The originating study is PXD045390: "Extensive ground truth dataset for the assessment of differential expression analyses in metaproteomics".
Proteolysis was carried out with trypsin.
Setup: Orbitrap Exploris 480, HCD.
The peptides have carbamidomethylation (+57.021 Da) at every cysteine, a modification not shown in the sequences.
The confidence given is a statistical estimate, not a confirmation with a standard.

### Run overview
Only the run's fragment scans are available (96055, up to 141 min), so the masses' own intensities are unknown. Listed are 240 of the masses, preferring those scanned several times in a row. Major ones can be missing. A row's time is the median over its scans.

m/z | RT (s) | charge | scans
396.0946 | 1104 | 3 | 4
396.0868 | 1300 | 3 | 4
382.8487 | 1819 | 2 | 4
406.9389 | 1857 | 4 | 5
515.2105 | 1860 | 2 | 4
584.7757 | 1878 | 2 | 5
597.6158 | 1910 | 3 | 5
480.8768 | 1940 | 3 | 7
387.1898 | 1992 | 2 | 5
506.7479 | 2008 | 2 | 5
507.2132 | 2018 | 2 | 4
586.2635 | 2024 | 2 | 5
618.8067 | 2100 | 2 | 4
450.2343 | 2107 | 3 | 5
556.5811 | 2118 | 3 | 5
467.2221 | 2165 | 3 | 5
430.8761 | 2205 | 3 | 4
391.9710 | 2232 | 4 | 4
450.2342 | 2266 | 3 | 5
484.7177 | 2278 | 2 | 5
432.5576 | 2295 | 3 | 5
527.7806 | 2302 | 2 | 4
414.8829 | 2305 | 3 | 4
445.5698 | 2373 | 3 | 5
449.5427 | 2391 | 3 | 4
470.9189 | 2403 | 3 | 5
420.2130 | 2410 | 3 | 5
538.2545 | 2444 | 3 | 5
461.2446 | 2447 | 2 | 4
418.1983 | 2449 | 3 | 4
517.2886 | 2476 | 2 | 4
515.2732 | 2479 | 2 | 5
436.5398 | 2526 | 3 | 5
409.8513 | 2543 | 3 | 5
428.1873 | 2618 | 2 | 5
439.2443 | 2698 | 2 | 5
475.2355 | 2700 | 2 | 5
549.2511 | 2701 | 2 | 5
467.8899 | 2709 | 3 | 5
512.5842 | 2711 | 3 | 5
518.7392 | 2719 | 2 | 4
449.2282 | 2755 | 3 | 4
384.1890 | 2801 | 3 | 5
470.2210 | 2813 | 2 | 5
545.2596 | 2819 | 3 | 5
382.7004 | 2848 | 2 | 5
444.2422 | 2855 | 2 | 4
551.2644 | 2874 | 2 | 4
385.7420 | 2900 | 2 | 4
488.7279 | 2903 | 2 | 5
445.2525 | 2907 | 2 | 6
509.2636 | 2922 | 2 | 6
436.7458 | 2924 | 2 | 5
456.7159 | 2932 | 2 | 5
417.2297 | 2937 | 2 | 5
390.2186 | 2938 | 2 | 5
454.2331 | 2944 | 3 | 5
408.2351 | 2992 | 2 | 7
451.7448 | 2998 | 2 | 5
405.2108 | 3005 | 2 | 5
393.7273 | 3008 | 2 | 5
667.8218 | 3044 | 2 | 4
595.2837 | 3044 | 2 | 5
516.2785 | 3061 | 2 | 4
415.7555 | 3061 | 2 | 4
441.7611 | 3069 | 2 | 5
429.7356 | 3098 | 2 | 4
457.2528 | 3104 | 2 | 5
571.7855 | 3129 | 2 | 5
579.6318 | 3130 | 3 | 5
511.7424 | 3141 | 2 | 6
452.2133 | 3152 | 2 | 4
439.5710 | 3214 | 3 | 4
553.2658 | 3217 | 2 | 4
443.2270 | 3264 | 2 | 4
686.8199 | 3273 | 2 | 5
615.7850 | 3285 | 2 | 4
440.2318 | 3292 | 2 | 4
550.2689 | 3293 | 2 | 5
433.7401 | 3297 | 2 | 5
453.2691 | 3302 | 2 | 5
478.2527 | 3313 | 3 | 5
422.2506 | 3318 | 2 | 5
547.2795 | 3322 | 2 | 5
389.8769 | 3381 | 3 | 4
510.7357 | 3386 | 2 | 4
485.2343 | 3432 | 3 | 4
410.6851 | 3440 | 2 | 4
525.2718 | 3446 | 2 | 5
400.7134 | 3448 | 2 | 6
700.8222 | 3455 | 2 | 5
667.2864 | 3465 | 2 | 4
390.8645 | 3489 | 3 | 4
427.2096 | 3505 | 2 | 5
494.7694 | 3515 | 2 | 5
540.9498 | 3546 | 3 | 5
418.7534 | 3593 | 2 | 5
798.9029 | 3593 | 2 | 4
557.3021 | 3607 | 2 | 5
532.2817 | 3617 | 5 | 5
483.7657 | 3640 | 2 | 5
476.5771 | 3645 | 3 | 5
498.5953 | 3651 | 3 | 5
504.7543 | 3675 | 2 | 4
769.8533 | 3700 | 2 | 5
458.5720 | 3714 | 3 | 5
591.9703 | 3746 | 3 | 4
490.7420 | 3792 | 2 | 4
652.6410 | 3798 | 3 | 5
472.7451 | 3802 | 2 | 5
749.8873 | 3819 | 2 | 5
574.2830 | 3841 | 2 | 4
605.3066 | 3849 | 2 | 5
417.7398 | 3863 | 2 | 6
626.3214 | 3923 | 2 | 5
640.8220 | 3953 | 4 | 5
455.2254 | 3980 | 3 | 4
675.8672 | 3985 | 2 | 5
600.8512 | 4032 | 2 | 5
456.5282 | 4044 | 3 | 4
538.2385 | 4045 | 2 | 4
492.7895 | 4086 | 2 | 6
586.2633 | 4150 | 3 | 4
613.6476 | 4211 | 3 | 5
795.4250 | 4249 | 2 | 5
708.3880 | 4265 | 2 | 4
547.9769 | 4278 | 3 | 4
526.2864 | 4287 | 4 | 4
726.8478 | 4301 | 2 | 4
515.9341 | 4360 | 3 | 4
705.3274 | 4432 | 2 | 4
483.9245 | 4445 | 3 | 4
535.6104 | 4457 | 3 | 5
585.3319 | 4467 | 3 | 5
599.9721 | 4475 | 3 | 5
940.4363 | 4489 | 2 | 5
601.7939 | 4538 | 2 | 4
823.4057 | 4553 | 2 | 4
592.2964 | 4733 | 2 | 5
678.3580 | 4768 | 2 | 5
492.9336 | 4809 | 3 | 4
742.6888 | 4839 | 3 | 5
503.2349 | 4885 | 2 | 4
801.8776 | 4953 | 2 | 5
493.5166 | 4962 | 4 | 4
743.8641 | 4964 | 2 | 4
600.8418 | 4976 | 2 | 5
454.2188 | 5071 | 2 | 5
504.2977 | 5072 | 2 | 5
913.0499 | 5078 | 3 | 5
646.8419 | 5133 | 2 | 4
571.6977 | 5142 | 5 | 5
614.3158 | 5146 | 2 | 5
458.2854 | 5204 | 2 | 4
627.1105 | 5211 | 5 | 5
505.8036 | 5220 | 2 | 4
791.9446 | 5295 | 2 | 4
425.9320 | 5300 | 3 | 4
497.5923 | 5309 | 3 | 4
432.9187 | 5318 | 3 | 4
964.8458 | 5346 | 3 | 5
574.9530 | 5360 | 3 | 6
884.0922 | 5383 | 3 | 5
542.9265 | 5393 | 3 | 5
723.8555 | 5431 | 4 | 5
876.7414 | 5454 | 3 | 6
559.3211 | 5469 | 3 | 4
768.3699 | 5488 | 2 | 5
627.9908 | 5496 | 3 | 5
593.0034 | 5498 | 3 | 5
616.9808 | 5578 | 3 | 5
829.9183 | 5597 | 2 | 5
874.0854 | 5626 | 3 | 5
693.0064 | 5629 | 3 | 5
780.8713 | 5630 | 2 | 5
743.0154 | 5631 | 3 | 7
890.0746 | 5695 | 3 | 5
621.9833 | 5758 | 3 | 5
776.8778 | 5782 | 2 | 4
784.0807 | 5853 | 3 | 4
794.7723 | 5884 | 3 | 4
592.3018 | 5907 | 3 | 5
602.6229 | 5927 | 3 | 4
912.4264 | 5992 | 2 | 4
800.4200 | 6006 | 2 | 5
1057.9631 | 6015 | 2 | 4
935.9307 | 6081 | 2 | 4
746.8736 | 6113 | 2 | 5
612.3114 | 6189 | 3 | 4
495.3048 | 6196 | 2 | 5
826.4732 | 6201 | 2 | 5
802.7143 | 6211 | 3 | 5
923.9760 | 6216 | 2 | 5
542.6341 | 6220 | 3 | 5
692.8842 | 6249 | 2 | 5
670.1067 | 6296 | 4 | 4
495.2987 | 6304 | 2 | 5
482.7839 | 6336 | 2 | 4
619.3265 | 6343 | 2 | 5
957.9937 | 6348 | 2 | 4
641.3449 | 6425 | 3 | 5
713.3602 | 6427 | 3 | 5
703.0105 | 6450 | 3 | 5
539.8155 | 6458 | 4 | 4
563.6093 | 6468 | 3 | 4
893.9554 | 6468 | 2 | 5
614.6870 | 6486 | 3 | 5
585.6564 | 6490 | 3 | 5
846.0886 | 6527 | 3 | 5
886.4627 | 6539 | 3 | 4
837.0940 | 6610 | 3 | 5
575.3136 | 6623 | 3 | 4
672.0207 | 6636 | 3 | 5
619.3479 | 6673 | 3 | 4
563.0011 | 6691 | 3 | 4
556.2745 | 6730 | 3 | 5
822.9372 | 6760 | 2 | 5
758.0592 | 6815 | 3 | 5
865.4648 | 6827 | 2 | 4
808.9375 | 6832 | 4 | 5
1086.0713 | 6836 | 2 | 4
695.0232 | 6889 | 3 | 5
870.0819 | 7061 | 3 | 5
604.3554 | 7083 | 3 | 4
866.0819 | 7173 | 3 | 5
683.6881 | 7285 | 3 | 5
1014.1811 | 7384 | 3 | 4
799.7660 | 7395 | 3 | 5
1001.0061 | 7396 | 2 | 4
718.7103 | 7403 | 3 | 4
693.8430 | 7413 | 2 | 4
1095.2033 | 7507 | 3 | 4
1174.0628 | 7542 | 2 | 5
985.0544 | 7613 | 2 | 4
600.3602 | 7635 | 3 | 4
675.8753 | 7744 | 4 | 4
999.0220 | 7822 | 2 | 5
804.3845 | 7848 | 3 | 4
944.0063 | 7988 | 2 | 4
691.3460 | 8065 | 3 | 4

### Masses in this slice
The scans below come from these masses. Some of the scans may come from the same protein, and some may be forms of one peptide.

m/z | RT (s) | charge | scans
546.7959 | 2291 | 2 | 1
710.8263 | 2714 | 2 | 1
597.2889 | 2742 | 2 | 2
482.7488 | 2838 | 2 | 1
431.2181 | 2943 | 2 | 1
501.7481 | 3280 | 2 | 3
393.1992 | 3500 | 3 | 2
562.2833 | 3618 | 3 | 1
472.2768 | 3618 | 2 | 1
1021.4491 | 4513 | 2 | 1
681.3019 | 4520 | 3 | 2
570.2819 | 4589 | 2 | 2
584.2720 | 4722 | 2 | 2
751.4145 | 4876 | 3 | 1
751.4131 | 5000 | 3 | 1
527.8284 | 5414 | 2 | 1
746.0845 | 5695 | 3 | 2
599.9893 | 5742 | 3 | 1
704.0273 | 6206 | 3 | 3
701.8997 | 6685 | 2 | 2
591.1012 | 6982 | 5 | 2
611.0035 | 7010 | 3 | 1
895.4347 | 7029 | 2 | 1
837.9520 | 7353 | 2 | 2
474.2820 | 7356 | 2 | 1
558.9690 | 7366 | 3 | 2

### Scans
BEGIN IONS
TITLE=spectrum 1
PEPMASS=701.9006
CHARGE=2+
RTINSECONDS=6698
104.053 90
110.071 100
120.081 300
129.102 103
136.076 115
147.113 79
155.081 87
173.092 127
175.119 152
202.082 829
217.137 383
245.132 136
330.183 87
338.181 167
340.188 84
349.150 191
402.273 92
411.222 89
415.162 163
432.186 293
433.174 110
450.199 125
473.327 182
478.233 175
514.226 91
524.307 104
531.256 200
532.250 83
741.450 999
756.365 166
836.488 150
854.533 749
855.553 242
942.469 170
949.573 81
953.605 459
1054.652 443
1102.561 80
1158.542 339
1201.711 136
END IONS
Ion assignments: 147.11: y1 +K, 402.27: y4 +ALA, 741.45: y7 +PEI, 854.53: y8 +L, 953.61: y9 +V, 1054.65: y10 +T, 1201.71: y11 +F, 202.08: b2 +SN, 349.15: b3 +F, 450.20: b4 +T, 129.10: y1-18, 432.19: b4-18, 433.17: b4-17, 531.26: b5-18, 340.19: int. LPE, 411.22: int. PEIA, 524.31: int. PEIAL, 120.08: imm. F
Top hit: SNFTVLPEIALAK, very high, 99%

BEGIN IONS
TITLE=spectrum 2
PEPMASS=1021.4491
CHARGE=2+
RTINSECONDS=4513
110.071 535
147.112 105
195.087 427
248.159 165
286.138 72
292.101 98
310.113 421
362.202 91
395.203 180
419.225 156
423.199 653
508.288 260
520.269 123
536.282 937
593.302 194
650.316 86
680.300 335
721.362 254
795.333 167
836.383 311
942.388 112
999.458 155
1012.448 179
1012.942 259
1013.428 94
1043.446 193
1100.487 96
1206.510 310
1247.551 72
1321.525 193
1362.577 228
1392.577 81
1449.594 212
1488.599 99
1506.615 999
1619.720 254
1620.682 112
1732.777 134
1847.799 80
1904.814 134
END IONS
Ion assignments: 147.11: y1 +K, 248.16: y2 +T, 362.20: y3 +N, 419.23: y4 +G, 520.27: y5 +T, 680.30: y6 +C, 795.33: y7 +D, 942.39: y8 +F, 1043.45: y9 +T, 1206.51: y10 +Y, 1321.53: y11 +D, 1392.58: y12 +A, 1449.59: y13 +G, 1506.62: y14 +G, 1619.72: y15 +I, 1732.78: y16 +L, 1847.80: y17 +D, 1904.81: y18 +G, 195.09: b2 +HG, 310.11: b3 +D, 423.20: b4 +L, 536.28: b5 +I, 593.30: b6 +G, 650.32: b7 +G, 721.36: b8 +A, 836.38: b9 +D, 999.46: b10 +Y, 1100.49: b11 +T, 1247.55: b12 +F, 1362.58: b13 +D, 1488.60: y14-18, 292.10: b3-18, 395.20: a4, 508.29: a5, 1012.45: precursor-18^2, 1012.94: precursor-17^2, 286.14: int. GDL, 110.07: imm. H
Top hit: HGDLIGGADYTFDCTGNTK, very high, 99%

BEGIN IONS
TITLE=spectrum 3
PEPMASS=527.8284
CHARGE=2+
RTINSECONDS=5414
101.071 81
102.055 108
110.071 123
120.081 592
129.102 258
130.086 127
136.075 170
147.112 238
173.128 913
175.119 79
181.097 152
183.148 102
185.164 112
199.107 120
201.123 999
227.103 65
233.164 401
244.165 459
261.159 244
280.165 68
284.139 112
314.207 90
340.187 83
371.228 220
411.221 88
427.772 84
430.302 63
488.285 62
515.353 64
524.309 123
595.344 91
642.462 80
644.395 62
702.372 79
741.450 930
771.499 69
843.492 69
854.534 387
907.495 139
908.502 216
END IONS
Compared with scan 1, this peptide measures about 348.14 Da lighter. Shared peaks include scan 1's y1, y7 and y8.
Ion assignments: 147.11: y1 +K, 515.35: y5, 644.40: y6 +E, 741.45: y7 +P, 371.23: y7^2, 854.53: y8 +L, 427.77: y8^2, 201.12: b2 +TV, 314.21: b3 +L, 129.10: y1-18, 130.09: y1-17, 173.13: a2, 199.11: int. PE-28, 227.10: int. PE, 340.19: int. LPE, 411.22: int. PEIA, 524.31: int. PEIAL, 595.34: int. PEIALA, 102.06: imm. E
Top hit: TVLPEIALAK, very high, 99%

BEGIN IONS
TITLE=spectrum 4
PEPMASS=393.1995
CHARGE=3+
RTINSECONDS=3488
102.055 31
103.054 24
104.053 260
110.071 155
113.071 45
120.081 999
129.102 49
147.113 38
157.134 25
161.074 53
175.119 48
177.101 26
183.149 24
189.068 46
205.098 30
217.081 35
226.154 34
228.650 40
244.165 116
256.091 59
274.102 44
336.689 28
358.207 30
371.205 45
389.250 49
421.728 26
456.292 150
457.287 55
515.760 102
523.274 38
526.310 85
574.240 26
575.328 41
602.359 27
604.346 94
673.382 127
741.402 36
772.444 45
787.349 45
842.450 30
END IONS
Ion assignments: 147.11: y1 +K, 244.17: y2 +P, 358.21: y3 +N, 604.35: y5 +FV, 741.40: y6 +H, 371.21: y6^2, 842.45: y7 +T, 421.73: y7^2, 515.76: y9^2 +GM, 205.10: b2 +FG, 574.24: b5 +MTH, 129.10: y1-18, 226.15: y2-18, 177.10: a2, 161.07: int. GM-28, 189.07: int. GM, 104.05: imm. M, 110.07: imm. H, 120.08: imm. F
Top hit: FGMTHFVNPK, very high, 99%

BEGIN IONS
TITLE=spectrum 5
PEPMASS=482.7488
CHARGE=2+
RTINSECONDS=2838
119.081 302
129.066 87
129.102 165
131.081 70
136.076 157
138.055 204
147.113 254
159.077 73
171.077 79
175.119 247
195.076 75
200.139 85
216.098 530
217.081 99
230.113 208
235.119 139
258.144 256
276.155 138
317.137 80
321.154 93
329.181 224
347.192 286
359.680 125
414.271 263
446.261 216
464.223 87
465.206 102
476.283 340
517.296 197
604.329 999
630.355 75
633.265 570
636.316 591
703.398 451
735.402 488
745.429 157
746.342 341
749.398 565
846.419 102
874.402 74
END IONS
Ion assignments: 175.12: y1 +R, 476.28: y4 +TSI, 636.32: y5 +C, 749.40: y6 +L, 216.10: b2 +TN, 329.18: b3 +L, 846.42: y7-17
Top hit: TNLCTSIR, very high, 99%
Likely also present: M(ox)NKNELVSAVAEK/3 at m/z 483.58, with 147.11: y1, 276.16: y2, 347.19: y3, 446.26: y4, 517.30: y5, 604.33: y6, 633.27: b5, 703.40: y7

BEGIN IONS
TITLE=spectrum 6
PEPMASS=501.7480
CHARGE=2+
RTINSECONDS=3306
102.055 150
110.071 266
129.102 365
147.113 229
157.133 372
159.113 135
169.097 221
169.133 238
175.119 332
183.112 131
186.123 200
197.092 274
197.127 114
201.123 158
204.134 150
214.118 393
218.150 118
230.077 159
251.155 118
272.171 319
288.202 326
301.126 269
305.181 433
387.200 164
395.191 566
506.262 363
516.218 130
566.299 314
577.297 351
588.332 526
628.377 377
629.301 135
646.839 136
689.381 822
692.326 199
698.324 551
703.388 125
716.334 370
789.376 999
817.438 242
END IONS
Ion assignments: 147.11: y1 +K, 506.26: y4 +PFD, 577.30: y5 +A, 692.33: y6 +D, 789.38: y7 +P, 395.19: y7^2, 214.12: b2 +VN, 129.10: y1-18, 197.09: b2-17, 186.12: a2
Top hit: VNPDAPFDK, very high, 99%
Likely also present: YHGGTLSVTSPVTGK/3 at m/z 501.93, with 204.13: y2, 305.18: y3, 516.22: b5, 588.33: y6, 629.30: b6, 689.38: y7, 716.33: b7

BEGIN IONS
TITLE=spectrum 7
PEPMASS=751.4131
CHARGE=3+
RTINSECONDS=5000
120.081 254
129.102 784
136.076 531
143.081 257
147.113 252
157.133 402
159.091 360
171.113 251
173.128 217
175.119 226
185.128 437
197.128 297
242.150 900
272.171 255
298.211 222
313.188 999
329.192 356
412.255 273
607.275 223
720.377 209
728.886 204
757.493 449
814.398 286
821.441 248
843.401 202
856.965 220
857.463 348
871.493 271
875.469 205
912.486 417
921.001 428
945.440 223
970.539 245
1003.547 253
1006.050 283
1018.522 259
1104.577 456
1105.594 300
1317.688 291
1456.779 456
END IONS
Ion assignments: 147.11: y1 +K, 871.49: y8, 1018.52: y9 +M(ox), 1456.78: y13, 728.89: y13^2, 821.44: y15^2 +GK, 856.97: y16^2 +A, 921.00: y17^2 +Q, 970.54: y18^2 +V, 1006.05: y19^2 +A, 143.08: b2 +AA, 242.15: b3 +V, 313.19: b4 +A, 412.26: b5 +V, 129.10: y1-18, 720.38: y13-17^2, 912.49: y17-17^2, 171.11: int. AV, 857.46: y16^2+i
Top hit: AAVAVQAGKPLEVM(ox)TVQLEGPK, high, 90%

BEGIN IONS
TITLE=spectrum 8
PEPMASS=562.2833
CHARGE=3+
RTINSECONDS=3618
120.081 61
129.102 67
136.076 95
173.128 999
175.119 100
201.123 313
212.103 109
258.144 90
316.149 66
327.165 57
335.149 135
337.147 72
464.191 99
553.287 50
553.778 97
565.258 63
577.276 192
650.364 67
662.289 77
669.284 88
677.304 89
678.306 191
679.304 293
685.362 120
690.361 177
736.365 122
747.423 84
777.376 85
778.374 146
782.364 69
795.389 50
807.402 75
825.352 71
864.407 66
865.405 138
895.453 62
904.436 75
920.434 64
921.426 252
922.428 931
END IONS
Ion assignments: 175.12: y1 +R, 335.15: y2 +C, 464.19: y3 +E, 662.29: y5 +TP, 825.35: y6 +Y, 650.36: b6, 747.42: b7 +P, 920.43: y7-18, 921.43: y7-17, 136.08: imm. Y
Top hit: KGDHVIPLYTPECR, high, 90%

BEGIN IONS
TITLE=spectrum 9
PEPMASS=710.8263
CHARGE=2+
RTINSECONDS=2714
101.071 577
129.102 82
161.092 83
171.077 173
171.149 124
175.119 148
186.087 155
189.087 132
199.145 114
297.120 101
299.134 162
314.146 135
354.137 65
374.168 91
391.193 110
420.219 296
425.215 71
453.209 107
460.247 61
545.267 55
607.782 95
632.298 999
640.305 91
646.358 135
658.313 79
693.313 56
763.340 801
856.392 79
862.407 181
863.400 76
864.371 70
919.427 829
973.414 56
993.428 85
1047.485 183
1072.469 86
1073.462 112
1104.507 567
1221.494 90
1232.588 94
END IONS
Ion assignments: 175.12: y1 +R, 420.22: y4 +GTS, 632.30: y6 +PD, 763.34: y7 +M, 862.41: y8 +V, 919.43: y9 +G, 1047.49: y10 +Q, 1104.51: y11 +G, 189.09: b2 +ST, 374.17: b4 +QG, 658.31: b7 +QGV, 607.78: y12-18^2, 171.08: b2-18, 299.13: b3-18, 640.31: b7-18, 161.09: a2, 186.09: int. QG, 314.15: int. QGQ, 101.07: imm. Q
Top hit: STQGQGVMPDGTSR, very high, 99%

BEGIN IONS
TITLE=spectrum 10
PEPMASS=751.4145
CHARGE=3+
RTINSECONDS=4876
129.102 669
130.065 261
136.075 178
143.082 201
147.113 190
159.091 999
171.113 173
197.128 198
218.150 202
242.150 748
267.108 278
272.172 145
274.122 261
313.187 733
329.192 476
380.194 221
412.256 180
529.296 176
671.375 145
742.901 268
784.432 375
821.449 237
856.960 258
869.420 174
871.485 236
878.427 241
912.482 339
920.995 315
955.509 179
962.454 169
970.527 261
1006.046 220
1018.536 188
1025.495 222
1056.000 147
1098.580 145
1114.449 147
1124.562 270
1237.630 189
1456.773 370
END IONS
Same precursor as scan 7, but 2 min earlier. The peaks in common include scan 7's y1, y8, y13, y15^2, y16^2, y17^2, y18^2 and y19^2.
Ion assignments: 147.11: y1 +K, 671.38: y6, 871.49: y8 +TV, 1456.77: y13, 821.45: y15^2 +GK, 856.96: y16^2 +A, 921.00: y17^2 +Q, 970.53: y18^2 +V, 1006.05: y19^2 +A, 143.08: b2 +AA, 242.15: b3 +V, 313.19: b4 +A, 412.26: b5 +V, 129.10: y1-18, 912.48: y17-17^2, 171.11: int. AV
Top hit: AAVAVQAGKPLEVM(ox)TVQLEGPK, very high, 99%

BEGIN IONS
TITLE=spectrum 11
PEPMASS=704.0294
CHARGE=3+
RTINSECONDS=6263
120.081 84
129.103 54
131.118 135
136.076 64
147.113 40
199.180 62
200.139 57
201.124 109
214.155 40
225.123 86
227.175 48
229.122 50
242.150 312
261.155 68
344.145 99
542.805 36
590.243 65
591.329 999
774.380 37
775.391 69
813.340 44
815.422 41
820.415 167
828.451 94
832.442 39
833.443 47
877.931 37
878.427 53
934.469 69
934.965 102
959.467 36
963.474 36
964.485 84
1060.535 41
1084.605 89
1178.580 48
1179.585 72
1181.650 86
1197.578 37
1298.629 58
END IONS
Ion assignments: 147.11: y1 +K, 261.16: y2 +N, 828.45: y7, 1060.54: y9 +TM, 1298.63: y11 +TH, 820.42: y14^2 +PMI, 877.93: y15^2 +D, 934.47: y16^2 +I, 242.15: b2 +IQ, 129.10: y1-18, 1179.59: y10-18, 225.12: b2-17, 214.16: a2, 878.43: y15^2+i, 934.97: y16^2+i
Top hit: IQIDPMITHTMPLEDINK at M+1, moderate, 65% / IQIDPMITHTMPIEDINK at M+1, very low, 30%
I/L variants: identical fragment masses.

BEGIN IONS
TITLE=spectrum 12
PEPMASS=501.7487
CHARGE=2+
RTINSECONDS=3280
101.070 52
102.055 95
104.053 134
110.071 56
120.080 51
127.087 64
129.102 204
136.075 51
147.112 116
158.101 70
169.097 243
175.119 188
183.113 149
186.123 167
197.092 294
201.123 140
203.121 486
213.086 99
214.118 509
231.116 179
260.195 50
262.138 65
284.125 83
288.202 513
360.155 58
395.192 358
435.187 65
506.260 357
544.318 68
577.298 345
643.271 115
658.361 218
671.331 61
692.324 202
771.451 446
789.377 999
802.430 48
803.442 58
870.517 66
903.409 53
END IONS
The same precursor as scan 6 and at about the same time. Shared peaks include that scan's b2, y1, y4, y5, y6, y7 and y7^2.
Ion assignments: 147.11: y1 +K, 262.14: y2 +D, 506.26: y4 +PF, 577.30: y5 +A, 692.32: y6 +D, 789.38: y7 +P, 395.19: y7^2, 214.12: b2 +VN, 129.10: y1-18, 197.09: b2-17, 186.12: a2, 169.10: int. AP, 213.09: int. PD, 284.13: int. PDA, 360.16: int. PFD, 643.27: int. PDAPFD, 120.08: imm. F
Top hit: VNPDAPFDK, very high, 99%
Likely also present: MVLNQQIR/2 at m/z 501.28, with 175.12: y1, 231.12: b2, 288.20: y2, 544.32: y4, 658.36: y5, 771.45: y6, 870.52: y7

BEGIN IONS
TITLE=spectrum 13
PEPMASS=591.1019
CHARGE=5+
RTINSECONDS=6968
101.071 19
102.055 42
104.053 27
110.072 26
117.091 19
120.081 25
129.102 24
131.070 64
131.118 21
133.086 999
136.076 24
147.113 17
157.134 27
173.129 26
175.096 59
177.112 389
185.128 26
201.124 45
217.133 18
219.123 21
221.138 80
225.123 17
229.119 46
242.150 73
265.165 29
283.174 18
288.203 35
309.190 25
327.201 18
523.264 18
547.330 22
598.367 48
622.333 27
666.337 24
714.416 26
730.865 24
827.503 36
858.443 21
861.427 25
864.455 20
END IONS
Ion assignments: 147.11: y1 +K, 861.43: y7, 666.34: y11^2, 730.87: y12^2 +E, 242.15: b2 +IQ, 129.10: y1-18, 225.12: b2-17, 101.07: imm. Q, 102.06: imm. E, 104.05: imm. M, 110.07: imm. H, 120.08: imm. F
Top hit: IQIDPMITHTMPLEDINKGFELMHK, low, 60%
Likely also present: ALAAPESGIVELVNYAR/3 at m/z 591.66, with 185.13: b2, 327.20: b4, 523.26: y4, 622.33: y5, 864.46: y7

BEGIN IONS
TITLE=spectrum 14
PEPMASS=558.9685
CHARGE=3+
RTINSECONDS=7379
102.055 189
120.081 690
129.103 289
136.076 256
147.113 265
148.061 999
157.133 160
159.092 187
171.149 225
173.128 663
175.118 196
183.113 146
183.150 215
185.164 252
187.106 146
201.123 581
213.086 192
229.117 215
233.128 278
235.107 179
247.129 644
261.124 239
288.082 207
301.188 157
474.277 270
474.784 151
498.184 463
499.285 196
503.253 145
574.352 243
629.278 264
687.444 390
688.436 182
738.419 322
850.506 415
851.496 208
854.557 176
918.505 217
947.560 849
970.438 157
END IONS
Ion assignments: 147.11: y1 +K, 574.35: y5, 687.44: y6 +L, 850.51: y7 +Y, 947.56: y8 +P, 474.28: y8^2, 229.12: b2 +EV, 629.28: b6, 129.10: y1-18, 498.18: b5-18, 970.44: b9-18, 102.06: a1, 201.12: a2, 288.08: int. GDD, 136.08: imm. Y
Top hit: EVGDDIVPYLVNLTK, very high, 99%

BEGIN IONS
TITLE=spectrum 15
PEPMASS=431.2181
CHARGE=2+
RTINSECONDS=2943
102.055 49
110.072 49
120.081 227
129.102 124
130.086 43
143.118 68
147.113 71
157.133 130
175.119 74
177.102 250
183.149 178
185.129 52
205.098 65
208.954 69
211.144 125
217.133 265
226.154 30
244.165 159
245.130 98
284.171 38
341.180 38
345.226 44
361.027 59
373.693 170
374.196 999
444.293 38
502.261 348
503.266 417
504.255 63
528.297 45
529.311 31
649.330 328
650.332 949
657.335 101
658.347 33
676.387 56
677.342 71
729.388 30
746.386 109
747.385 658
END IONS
Ion assignments: 147.11: y1 +K, 284.17: y2 +H, 528.30: y4 +LM, 657.34: y5 +E, 205.10: b2 +GF, 129.10: y1-18, 130.09: y1-17, 177.10: a2, 102.06: imm. E, 110.07: imm. H, 120.08: imm. F
Top hit: GFELMHK, low, 50%

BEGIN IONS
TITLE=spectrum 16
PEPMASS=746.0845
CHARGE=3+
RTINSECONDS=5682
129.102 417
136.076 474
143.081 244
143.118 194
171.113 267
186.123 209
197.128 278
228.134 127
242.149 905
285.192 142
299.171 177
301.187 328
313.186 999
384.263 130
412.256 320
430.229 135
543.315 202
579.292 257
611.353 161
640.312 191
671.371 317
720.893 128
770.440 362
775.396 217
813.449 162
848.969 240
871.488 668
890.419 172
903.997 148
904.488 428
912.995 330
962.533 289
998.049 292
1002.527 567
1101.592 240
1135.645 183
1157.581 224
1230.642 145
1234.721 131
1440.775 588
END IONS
Compared with scan 7, this peptide measures about 15.99 Da lighter. Recurring here: scan 7's b2, b3, b4, b5 and y8. Shifted by that mass, divided by the ion's charge: scan 7's y9 to 1002.53, y13 to 1440.78, y13^2 to 720.89, y15^2 to 813.45, y16^2 to 848.97.
Ion assignments: 301.19: y3 +GPK, 430.23: y4 +E, 543.32: y5 +L, 671.37: y6 +Q, 770.44: y7 +V, 871.49: y8 +T, 1002.53: y9 +M, 1101.59: y10 +V, 1230.64: y11 +E, 1440.78: y13 +PL, 720.89: y13^2, 813.45: y15^2 +GK, 848.97: y16^2 +A, 913.00: y17^2 +Q, 962.53: y18^2 +V, 998.05: y19^2 +A, 143.08: b2 +AA, 242.15: b3 +V, 313.19: b4 +A, 412.26: b5 +V, 611.35: b7 +QA, 1135.65: b12, 1234.72: b13 +V, 129.10: y1-18, 904.49: y17-17^2, 285.19: a4, 384.26: a5, 143.12: int. AV-28, 171.11: int. AV, 186.12: int. GK, 228.13: int. VQ, 299.17: int. AVQ
Top hit: AAVAVQAGKPLEVMTVQLEGPK, very high, 99%

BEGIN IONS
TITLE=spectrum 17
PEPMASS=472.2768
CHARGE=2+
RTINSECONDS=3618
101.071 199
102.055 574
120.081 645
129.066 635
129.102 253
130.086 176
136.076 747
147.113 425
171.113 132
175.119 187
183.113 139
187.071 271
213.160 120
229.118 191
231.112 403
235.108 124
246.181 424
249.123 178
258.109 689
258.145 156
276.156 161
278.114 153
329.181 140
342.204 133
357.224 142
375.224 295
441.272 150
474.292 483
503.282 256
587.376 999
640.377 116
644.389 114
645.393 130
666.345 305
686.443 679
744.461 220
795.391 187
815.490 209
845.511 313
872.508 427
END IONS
Ion assignments: 147.11: y1 +K, 246.18: y2 +V, 375.22: y3 +E, 474.29: y4 +V, 587.38: y5 +L, 686.44: y6 +V, 815.49: y7 +E, 872.51: y8 +G, 129.07: b2 +AG, 258.11: b3 +E, 129.10: y1-18, 130.09: y1-17, 101.07: a2, 187.07: int. GE, 213.16: int. VL, 229.12: int. EV, 342.20: int. EVL, 441.27: int. EVLV, 102.06: imm. E
Top hit: AGEVLVEVK, very high, 99%

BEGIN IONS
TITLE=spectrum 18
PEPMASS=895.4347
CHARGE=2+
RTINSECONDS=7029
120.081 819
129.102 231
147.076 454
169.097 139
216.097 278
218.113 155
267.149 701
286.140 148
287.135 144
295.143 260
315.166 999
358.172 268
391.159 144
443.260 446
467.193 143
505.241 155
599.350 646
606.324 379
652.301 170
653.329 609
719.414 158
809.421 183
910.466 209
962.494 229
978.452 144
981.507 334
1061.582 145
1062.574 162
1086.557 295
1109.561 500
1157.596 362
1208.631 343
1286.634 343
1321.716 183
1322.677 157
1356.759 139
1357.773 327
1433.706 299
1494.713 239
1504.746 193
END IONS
Ion assignments: none made
Top hit: no reliable match
Several fragments fit a peptide of similar m/z: FFGDGGVFDQIYKPAQ/2 at m/z 894.93, with 147.08: y1, 218.11: y2, 295.14: b2, 315.17: y3, 443.26: y4, 467.19: b4, 606.32: y5, 719.41: y6, 962.49: y8, 1109.56: y9, 1208.63: y10, 1322.68: y12, 1494.71: y14

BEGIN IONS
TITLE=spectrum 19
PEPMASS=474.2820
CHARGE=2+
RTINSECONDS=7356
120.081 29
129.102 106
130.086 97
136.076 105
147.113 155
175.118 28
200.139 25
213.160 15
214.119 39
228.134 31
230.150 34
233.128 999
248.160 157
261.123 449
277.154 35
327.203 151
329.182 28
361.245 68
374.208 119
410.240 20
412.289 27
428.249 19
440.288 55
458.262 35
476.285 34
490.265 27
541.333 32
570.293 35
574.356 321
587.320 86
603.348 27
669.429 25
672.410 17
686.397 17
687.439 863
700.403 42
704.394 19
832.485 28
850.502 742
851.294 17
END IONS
Against scan 14, the neutral mass is about 727.33 Da lighter. Shared peaks include that scan's y1, y5, y6 and y7.
Ion assignments: 147.11: y1 +K, 248.16: y2 +T, 361.25: y3 +L, 574.36: y5 +VN, 687.44: y6 +L, 850.50: y7 +Y, 261.12: b2 +PY, 374.21: b3 +L, 587.32: b5 +VN, 700.40: b6 +L, 129.10: y1-18, 130.09: y1-17, 230.15: y2-18, 458.26: y4-17, 669.43: y6-18, 832.49: y7-18, 570.29: b5-17, 233.13: a2, 672.41: a6, 200.14: int. NL-28, 213.16: int. LV, 214.12: int. VN, 228.13: int. NL, 277.15: int. YL, 327.20: int. LVN, 329.18: int. NLT, 428.25: int. VNLT, 440.29: int. LVNL, 490.27: int. YLVN, 136.08: imm. Y
Top hit: PYLVNLTK, very high, 99%

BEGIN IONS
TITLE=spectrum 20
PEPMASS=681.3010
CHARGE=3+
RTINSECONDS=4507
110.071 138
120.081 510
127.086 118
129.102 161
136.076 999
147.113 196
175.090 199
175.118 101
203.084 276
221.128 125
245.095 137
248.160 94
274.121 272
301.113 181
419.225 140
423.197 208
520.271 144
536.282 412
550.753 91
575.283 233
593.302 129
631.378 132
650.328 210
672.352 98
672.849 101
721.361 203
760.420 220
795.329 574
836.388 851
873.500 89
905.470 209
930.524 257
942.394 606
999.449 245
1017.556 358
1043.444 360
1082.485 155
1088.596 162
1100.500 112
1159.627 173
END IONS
Same neutral mass as scan 2, at another charge and at about the same time. Recurring here: that scan's b11, y1, y2, y4, y5, y7, y8 and y9.
Ion assignments: 147.11: y1 +K, 248.16: y2 +T, 419.23: y4 +GN, 520.27: y5 +T, 795.33: y7 +DC, 942.39: y8 +F, 1043.44: y9 +T, 423.20: b4, 536.28: b5 +I, 593.30: b6 +G, 650.33: b7 +G, 721.36: b8 +A, 836.39: b9 +D, 999.45: b10 +Y, 1100.50: b11 +T, 550.75: b11^2, 129.10: y1-18, 1082.49: b11-18, 301.11: int. GGAD, 110.07: imm. H, 120.08: imm. F, 136.08: imm. Y
Top hit: HGDLIGGADYTFDCTGNTK, very high, 99%
Likely also present: AMAASGIEGNLSIK/2 at m/z 681.36, with 203.08: b2, 274.12: b3, 631.38: y6, 760.42: y7, 873.50: y8, 930.52: y9, 1017.56: y10, 1088.60: y11, 1159.63: y12

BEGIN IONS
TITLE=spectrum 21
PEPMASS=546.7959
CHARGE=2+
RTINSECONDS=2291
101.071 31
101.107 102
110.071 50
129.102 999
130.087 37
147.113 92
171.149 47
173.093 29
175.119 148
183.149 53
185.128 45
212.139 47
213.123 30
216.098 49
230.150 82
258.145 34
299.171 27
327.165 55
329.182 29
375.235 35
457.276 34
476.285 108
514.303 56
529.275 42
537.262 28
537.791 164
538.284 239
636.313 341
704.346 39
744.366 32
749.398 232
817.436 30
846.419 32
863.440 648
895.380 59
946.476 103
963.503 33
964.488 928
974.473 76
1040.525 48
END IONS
Against scan 5, this peptide measures about 128.09 Da heavier. The peaks in common include that scan's y1, y4, y5 and y6. Moved by the same mass: that scan's b3 to 457.28 (b4 here).
Ion assignments: 175.12: y1 +R, 375.24: y3 +SI, 476.29: y4 +T, 636.31: y5 +C, 749.40: y6 +L, 863.44: y7 +N, 964.49: y8 +T, 230.15: b2 +KT, 457.28: b4 +NL, 846.42: y7-17, 946.48: y8-18, 212.14: b2-18, 213.12: b2-17, 327.17: b3-17, 101.11: a1, 537.79: precursor-18^2, 538.28: precursor-17^2, 216.10: int. TN, 329.18: int. TNL
Top hit: KTNLCTSIR, very high, 99%

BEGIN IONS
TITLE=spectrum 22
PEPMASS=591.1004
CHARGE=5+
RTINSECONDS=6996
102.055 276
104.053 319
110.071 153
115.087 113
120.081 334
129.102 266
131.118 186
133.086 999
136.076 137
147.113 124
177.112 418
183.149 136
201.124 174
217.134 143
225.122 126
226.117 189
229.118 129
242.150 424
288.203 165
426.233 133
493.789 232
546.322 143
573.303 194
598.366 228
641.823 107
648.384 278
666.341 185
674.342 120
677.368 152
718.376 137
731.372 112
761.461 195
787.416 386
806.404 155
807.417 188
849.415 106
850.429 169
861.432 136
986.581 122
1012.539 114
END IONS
Ion assignments: 147.11: y1 +K, 861.43: y7, 666.34: y11^2, 787.42: y13^2 +LE, 242.15: b2 +IQ, 129.10: y1-18, 225.12: b2-17, 102.06: imm. E, 104.05: imm. M, 110.07: imm. H, 120.08: imm. F
Top hit: IQIDPMITHTMPLEDINKGFELMHK, low, 60%

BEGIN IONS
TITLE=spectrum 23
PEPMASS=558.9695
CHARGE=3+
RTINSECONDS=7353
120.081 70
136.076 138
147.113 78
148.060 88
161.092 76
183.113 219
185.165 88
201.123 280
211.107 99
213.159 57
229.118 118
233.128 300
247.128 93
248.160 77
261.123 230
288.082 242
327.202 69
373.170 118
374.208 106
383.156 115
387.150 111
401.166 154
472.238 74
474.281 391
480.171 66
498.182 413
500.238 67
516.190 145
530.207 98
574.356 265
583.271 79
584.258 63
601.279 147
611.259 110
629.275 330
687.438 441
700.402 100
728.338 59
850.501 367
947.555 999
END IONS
The same precursor as scan 14 and at about the same time. Recurring here: that scan's b2, b6, y1, y5, y6, y7, y8 and y8^2.
Ion assignments: 147.11: y1 +K, 248.16: y2 +T, 574.36: y5 +VNL, 687.44: y6 +L, 850.50: y7 +Y, 947.56: y8 +P, 474.28: y8^2, 229.12: b2 +EV, 401.17: b4 +GD, 516.19: b5 +D, 629.28: b6 +I, 728.34: b7 +V, 211.11: b2-18, 383.16: b4-18, 498.18: b5-18, 201.12: a2, 373.17: a4, 601.28: a6, 185.17: int. IV-28, 213.16: int. IV, 233.13: int. PY-28, 261.12: int. PY, 288.08: int. GDD, 327.20: int. LVN, 374.21: int. PYL, 387.15: int. VGDD, 700.40: int. PYLVNL, 136.08: imm. Y
Top hit: EVGDDIVPYLVNLTK, very high, 99%

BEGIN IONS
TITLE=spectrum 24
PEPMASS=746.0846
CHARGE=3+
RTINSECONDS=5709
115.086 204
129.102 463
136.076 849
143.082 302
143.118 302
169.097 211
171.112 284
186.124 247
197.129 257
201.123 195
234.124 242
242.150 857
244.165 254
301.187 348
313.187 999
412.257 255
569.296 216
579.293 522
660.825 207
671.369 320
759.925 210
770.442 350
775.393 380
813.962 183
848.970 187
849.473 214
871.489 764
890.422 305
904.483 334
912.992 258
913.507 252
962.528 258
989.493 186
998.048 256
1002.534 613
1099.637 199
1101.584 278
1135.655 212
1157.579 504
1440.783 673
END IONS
The same precursor as scan 16 and at about the same time. The peaks in common include scan 16's y8, y9, y10, y13, y16^2, y17^2, y18^2 and y19^2.
Ion assignments: 244.17: y2 +PK, 301.19: y3 +G, 671.37: y6 +QLE, 770.44: y7 +V, 871.49: y8 +T, 1002.53: y9 +M, 1101.58: y10 +V, 1440.78: y13 +PLE, 848.97: y16^2 +AGK, 912.99: y17^2 +Q, 962.53: y18^2 +V, 998.05: y19^2 +A, 143.08: b2 +AA, 242.15: b3 +V, 313.19: b4 +A, 412.26: b5 +V, 1135.66: b12, 129.10: y1-18, 904.48: y17-17^2, 115.09: a2, 186.12: int. GK, 201.12: int. TV, 849.47: y16^2+i
Top hit: AAVAVQAGKPLEVMTVQLEGPK, very high, 99%
Likely also present: GIYPAVDPLDSTSR/2 at m/z 745.88, with 171.11: b2, 775.39: y7, 890.42: y8, 989.49: y9, 1157.58: y11

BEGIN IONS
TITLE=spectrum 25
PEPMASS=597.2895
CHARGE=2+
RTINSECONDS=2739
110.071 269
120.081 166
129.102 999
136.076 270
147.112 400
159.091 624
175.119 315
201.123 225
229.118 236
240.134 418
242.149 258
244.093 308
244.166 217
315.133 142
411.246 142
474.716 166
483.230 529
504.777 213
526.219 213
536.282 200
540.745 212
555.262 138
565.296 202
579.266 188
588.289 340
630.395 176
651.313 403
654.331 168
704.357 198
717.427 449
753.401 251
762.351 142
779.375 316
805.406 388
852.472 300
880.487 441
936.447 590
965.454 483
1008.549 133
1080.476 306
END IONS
Ion assignments: 147.11: y1 +K, 536.28: y4 +CTK, 651.31: y5 +D, 779.38: y6 +Q, 965.45: y7 +W, 483.23: y7^2, 1080.48: y8 +D, 540.75: y8^2, 229.12: b2 +LD, 129.10: y1-18, 762.35: y6-17, 474.72: y7-17^2, 201.12: a2, 588.29: precursor-18^2, 159.09: imm. W
Top hit: LDWQDCTKK, high, 90%
Likely also present: VAAVVVVHENR/2 at m/z 596.84, with 175.12: y1, 242.15: b3, 555.26: y4, 654.33: y5, 753.40: y6, 852.47: y7

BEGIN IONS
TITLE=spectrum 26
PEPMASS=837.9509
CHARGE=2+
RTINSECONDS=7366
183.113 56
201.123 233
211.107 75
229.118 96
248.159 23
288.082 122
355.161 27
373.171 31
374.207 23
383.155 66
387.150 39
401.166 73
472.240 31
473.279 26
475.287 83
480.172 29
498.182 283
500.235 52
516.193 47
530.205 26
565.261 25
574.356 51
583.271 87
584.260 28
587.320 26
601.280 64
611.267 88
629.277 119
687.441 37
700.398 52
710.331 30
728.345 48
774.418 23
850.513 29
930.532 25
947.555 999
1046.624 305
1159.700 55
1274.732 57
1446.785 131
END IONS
The same neutral mass as scan 23, in a different charge state and at about the same time. Recurring here: scan 23's b4, b5, b6, b7, y2, y5, y6 and y8.
Ion assignments: 248.16: y2 +TK, 475.29: y4 +NL, 574.36: y5 +V, 687.44: y6 +L, 947.56: y8 +PY, 1046.62: y9 +V, 1159.70: y10 +I, 1274.73: y11 +D, 1446.79: y13 +GD, 229.12: b2 +EV, 401.17: b4 +GD, 516.19: b5 +D, 629.28: b6 +I, 728.35: b7 +V, 930.53: y8-17, 211.11: b2-18, 383.16: b4-18, 498.18: b5-18, 611.27: b6-18, 710.33: b7-18, 201.12: a2, 373.17: a4, 601.28: a6, 288.08: int. GDD, 374.21: int. PYL, 387.15: int. VGDD, 473.28: int. IVPY, 587.32: int. PYLVN, 700.40: int. PYLVNL
Top hit: EVGDDIVPYLVNLTK, very high, 99%

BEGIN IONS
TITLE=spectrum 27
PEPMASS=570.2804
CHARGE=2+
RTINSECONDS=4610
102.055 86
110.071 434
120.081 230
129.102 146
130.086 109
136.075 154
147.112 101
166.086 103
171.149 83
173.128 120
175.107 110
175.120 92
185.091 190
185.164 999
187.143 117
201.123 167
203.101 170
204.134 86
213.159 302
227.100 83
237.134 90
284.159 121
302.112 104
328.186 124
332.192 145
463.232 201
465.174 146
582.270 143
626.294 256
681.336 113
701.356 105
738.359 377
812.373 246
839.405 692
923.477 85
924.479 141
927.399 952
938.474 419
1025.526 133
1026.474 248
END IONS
Ion assignments: 147.11: y1 +K, 204.13: y2 +G, 332.19: y3 +Q, 463.23: y4 +M, 626.29: y5 +Y, 812.37: y6 +W, 927.40: y7 +D, 1026.47: y8 +V, 213.16: b2 +IV, 328.19: b3 +D, 129.10: y1-18, 130.09: y1-17, 185.16: a2, 302.11: int. DW, 465.17: int. DWY, 136.08: imm. Y
Top hit: IVDWYMQGK, very high, 99%

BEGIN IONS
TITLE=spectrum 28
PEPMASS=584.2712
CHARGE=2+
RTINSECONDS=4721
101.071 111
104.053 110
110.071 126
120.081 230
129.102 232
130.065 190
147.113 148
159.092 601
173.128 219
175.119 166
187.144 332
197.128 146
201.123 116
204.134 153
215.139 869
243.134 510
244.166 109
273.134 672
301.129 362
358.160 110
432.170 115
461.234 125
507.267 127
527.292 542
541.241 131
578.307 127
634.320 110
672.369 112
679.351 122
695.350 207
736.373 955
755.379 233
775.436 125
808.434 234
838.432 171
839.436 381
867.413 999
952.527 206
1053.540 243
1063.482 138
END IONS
Ion assignments: 175.12: y1 +R, 507.27: y5, 578.31: y6 +A, 679.35: y7 +T, 736.37: y8 +G, 867.41: y9 +M, 301.13: b2 +NW, 432.17: b3 +M, 273.13: a2, 104.05: imm. M, 120.08: imm. F, 159.09: imm. W
Top hit: NWMGTAFGGAR, very high, 99%

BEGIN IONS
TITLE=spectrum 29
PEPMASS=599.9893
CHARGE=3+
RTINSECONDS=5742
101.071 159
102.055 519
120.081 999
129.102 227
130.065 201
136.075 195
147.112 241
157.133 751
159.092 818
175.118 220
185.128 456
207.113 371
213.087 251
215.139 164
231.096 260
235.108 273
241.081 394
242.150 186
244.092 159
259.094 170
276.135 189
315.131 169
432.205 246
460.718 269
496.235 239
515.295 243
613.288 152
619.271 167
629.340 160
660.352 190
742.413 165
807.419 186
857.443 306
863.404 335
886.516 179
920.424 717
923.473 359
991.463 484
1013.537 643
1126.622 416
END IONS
Ion assignments: 147.11: y1 +K, 515.30: y4 +PDR, 629.34: y5 +N, 742.41: y6 +I, 857.44: y7 +D, 1013.54: y9 +GV, 1126.62: y10 +I, 807.42: y15^2, 185.13: b2 +LA, 242.15: b3 +G, 129.10: y1-18, 157.13: a2, 244.09: int. GAD, 315.13: int. AGAD
Top hit: LAGADMIIGVDINPDRK, very high, 99%

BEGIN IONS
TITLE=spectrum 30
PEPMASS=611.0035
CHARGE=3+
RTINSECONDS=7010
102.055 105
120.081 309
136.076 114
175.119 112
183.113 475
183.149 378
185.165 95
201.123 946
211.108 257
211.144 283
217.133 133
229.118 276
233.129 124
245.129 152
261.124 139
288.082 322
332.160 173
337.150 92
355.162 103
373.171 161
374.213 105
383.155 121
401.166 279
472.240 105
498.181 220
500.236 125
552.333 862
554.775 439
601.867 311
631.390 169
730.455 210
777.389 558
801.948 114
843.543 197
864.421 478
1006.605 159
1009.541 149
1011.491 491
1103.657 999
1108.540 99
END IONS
Against scan 26, this peptide measures about 156.10 Da heavier. Shared peaks include scan 26's b2 and b4. Moved by the same mass: that scan's y4 to 631.39 (y5 here), y5 to 730.46 (y6 here), y6 to 843.54 (y7 here), y8 to 1103.66 (y9 here).
Ion assignments: 175.12: y1 +R, 631.39: y5, 730.46: y6 +V, 843.54: y7 +L, 1006.61: y8 +Y, 1103.66: y9 +P, 552.33: y9^2, 601.87: y10^2 +V, 801.95: y14^2, 229.12: b2 +EV, 401.17: b4 +GD, 211.11: b2-18, 383.16: b4-18, 498.18: b5-18, 102.06: a1, 201.12: a2, 373.17: a4, 233.13: int. PY-28, 261.12: int. PY, 288.08: int. GDD, 136.08: imm. Y
Top hit: EVGDDIVPYLVNLTKR, very high, 99%

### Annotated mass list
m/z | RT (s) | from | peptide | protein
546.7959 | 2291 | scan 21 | KTNLCTSIR | adhI
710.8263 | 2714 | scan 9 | STQGQGVMPDGTSR | adhI
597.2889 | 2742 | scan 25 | LDWQDCTKK | Pentapeptide repeat protein (Q1MJJ4)
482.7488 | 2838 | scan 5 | TNLCTSIR | adhI
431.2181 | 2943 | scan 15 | GFELMHK (uncertain) | adhI, if the peptide is right
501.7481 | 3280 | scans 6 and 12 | VNPDAPFDK | adhI
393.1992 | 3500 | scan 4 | FGMTHFVNPK | adhI
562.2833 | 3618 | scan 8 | KGDHVIPLYTPECR | adhI
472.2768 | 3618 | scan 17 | AGEVLVEVK | adhI
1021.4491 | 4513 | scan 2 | HGDLIGGADYTFDCTGNTK | adhI
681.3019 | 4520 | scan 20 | HGDLIGGADYTFDCTGNTK | adhI
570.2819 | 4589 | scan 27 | IVDWYMQGK | adhI
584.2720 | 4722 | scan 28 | NWMGTAFGGAR | adhI
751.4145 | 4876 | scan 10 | AAVAVQAGKPLEVM(ox)TVQLEGPK | adhI
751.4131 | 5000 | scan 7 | AAVAVQAGKPLEVM(ox)TVQLEGPK | adhI
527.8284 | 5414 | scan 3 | TVLPEIALAK | adhI
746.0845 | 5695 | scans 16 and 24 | AAVAVQAGKPLEVMTVQLEGPK | adhI
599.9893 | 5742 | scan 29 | LAGADMIIGVDINPDRK | adhI
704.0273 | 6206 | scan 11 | IQIDPMITHTMPLEDINK at M+1 (I or L uncertain) | adhI
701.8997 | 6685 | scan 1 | SNFTVLPEIALAK | adhI
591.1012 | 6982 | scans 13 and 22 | IQIDPMITHTMPLEDINKGFELMHK (uncertain) | adhI, if the peptide is right
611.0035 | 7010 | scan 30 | EVGDDIVPYLVNLTKR | adhI
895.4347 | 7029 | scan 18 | unassigned | -
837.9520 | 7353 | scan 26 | EVGDDIVPYLVNLTK | adhI
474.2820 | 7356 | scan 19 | PYLVNLTK | adhI
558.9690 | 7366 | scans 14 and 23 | EVGDDIVPYLVNLTK | adhI

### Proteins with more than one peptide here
- Scans 1, 2, 3, 4, 5, 6, 7, 8, 9, 10, 11, 12, 14, 16, 17, 19, 20, 21, 23, 24, 26, 27, 28, 29 and 30: 18 peptides of S-(hydroxymethyl)glutathione dehydrogenase (adhI, Q1M3U1, Rhizobium johnstonii). These scans cover residues 5-35, 80-93, 102-124, 142-163, 208-224, 230-274, 314-324 and 332-358 of its 375 residues. Scans 13, 15 and 22 may belong here too.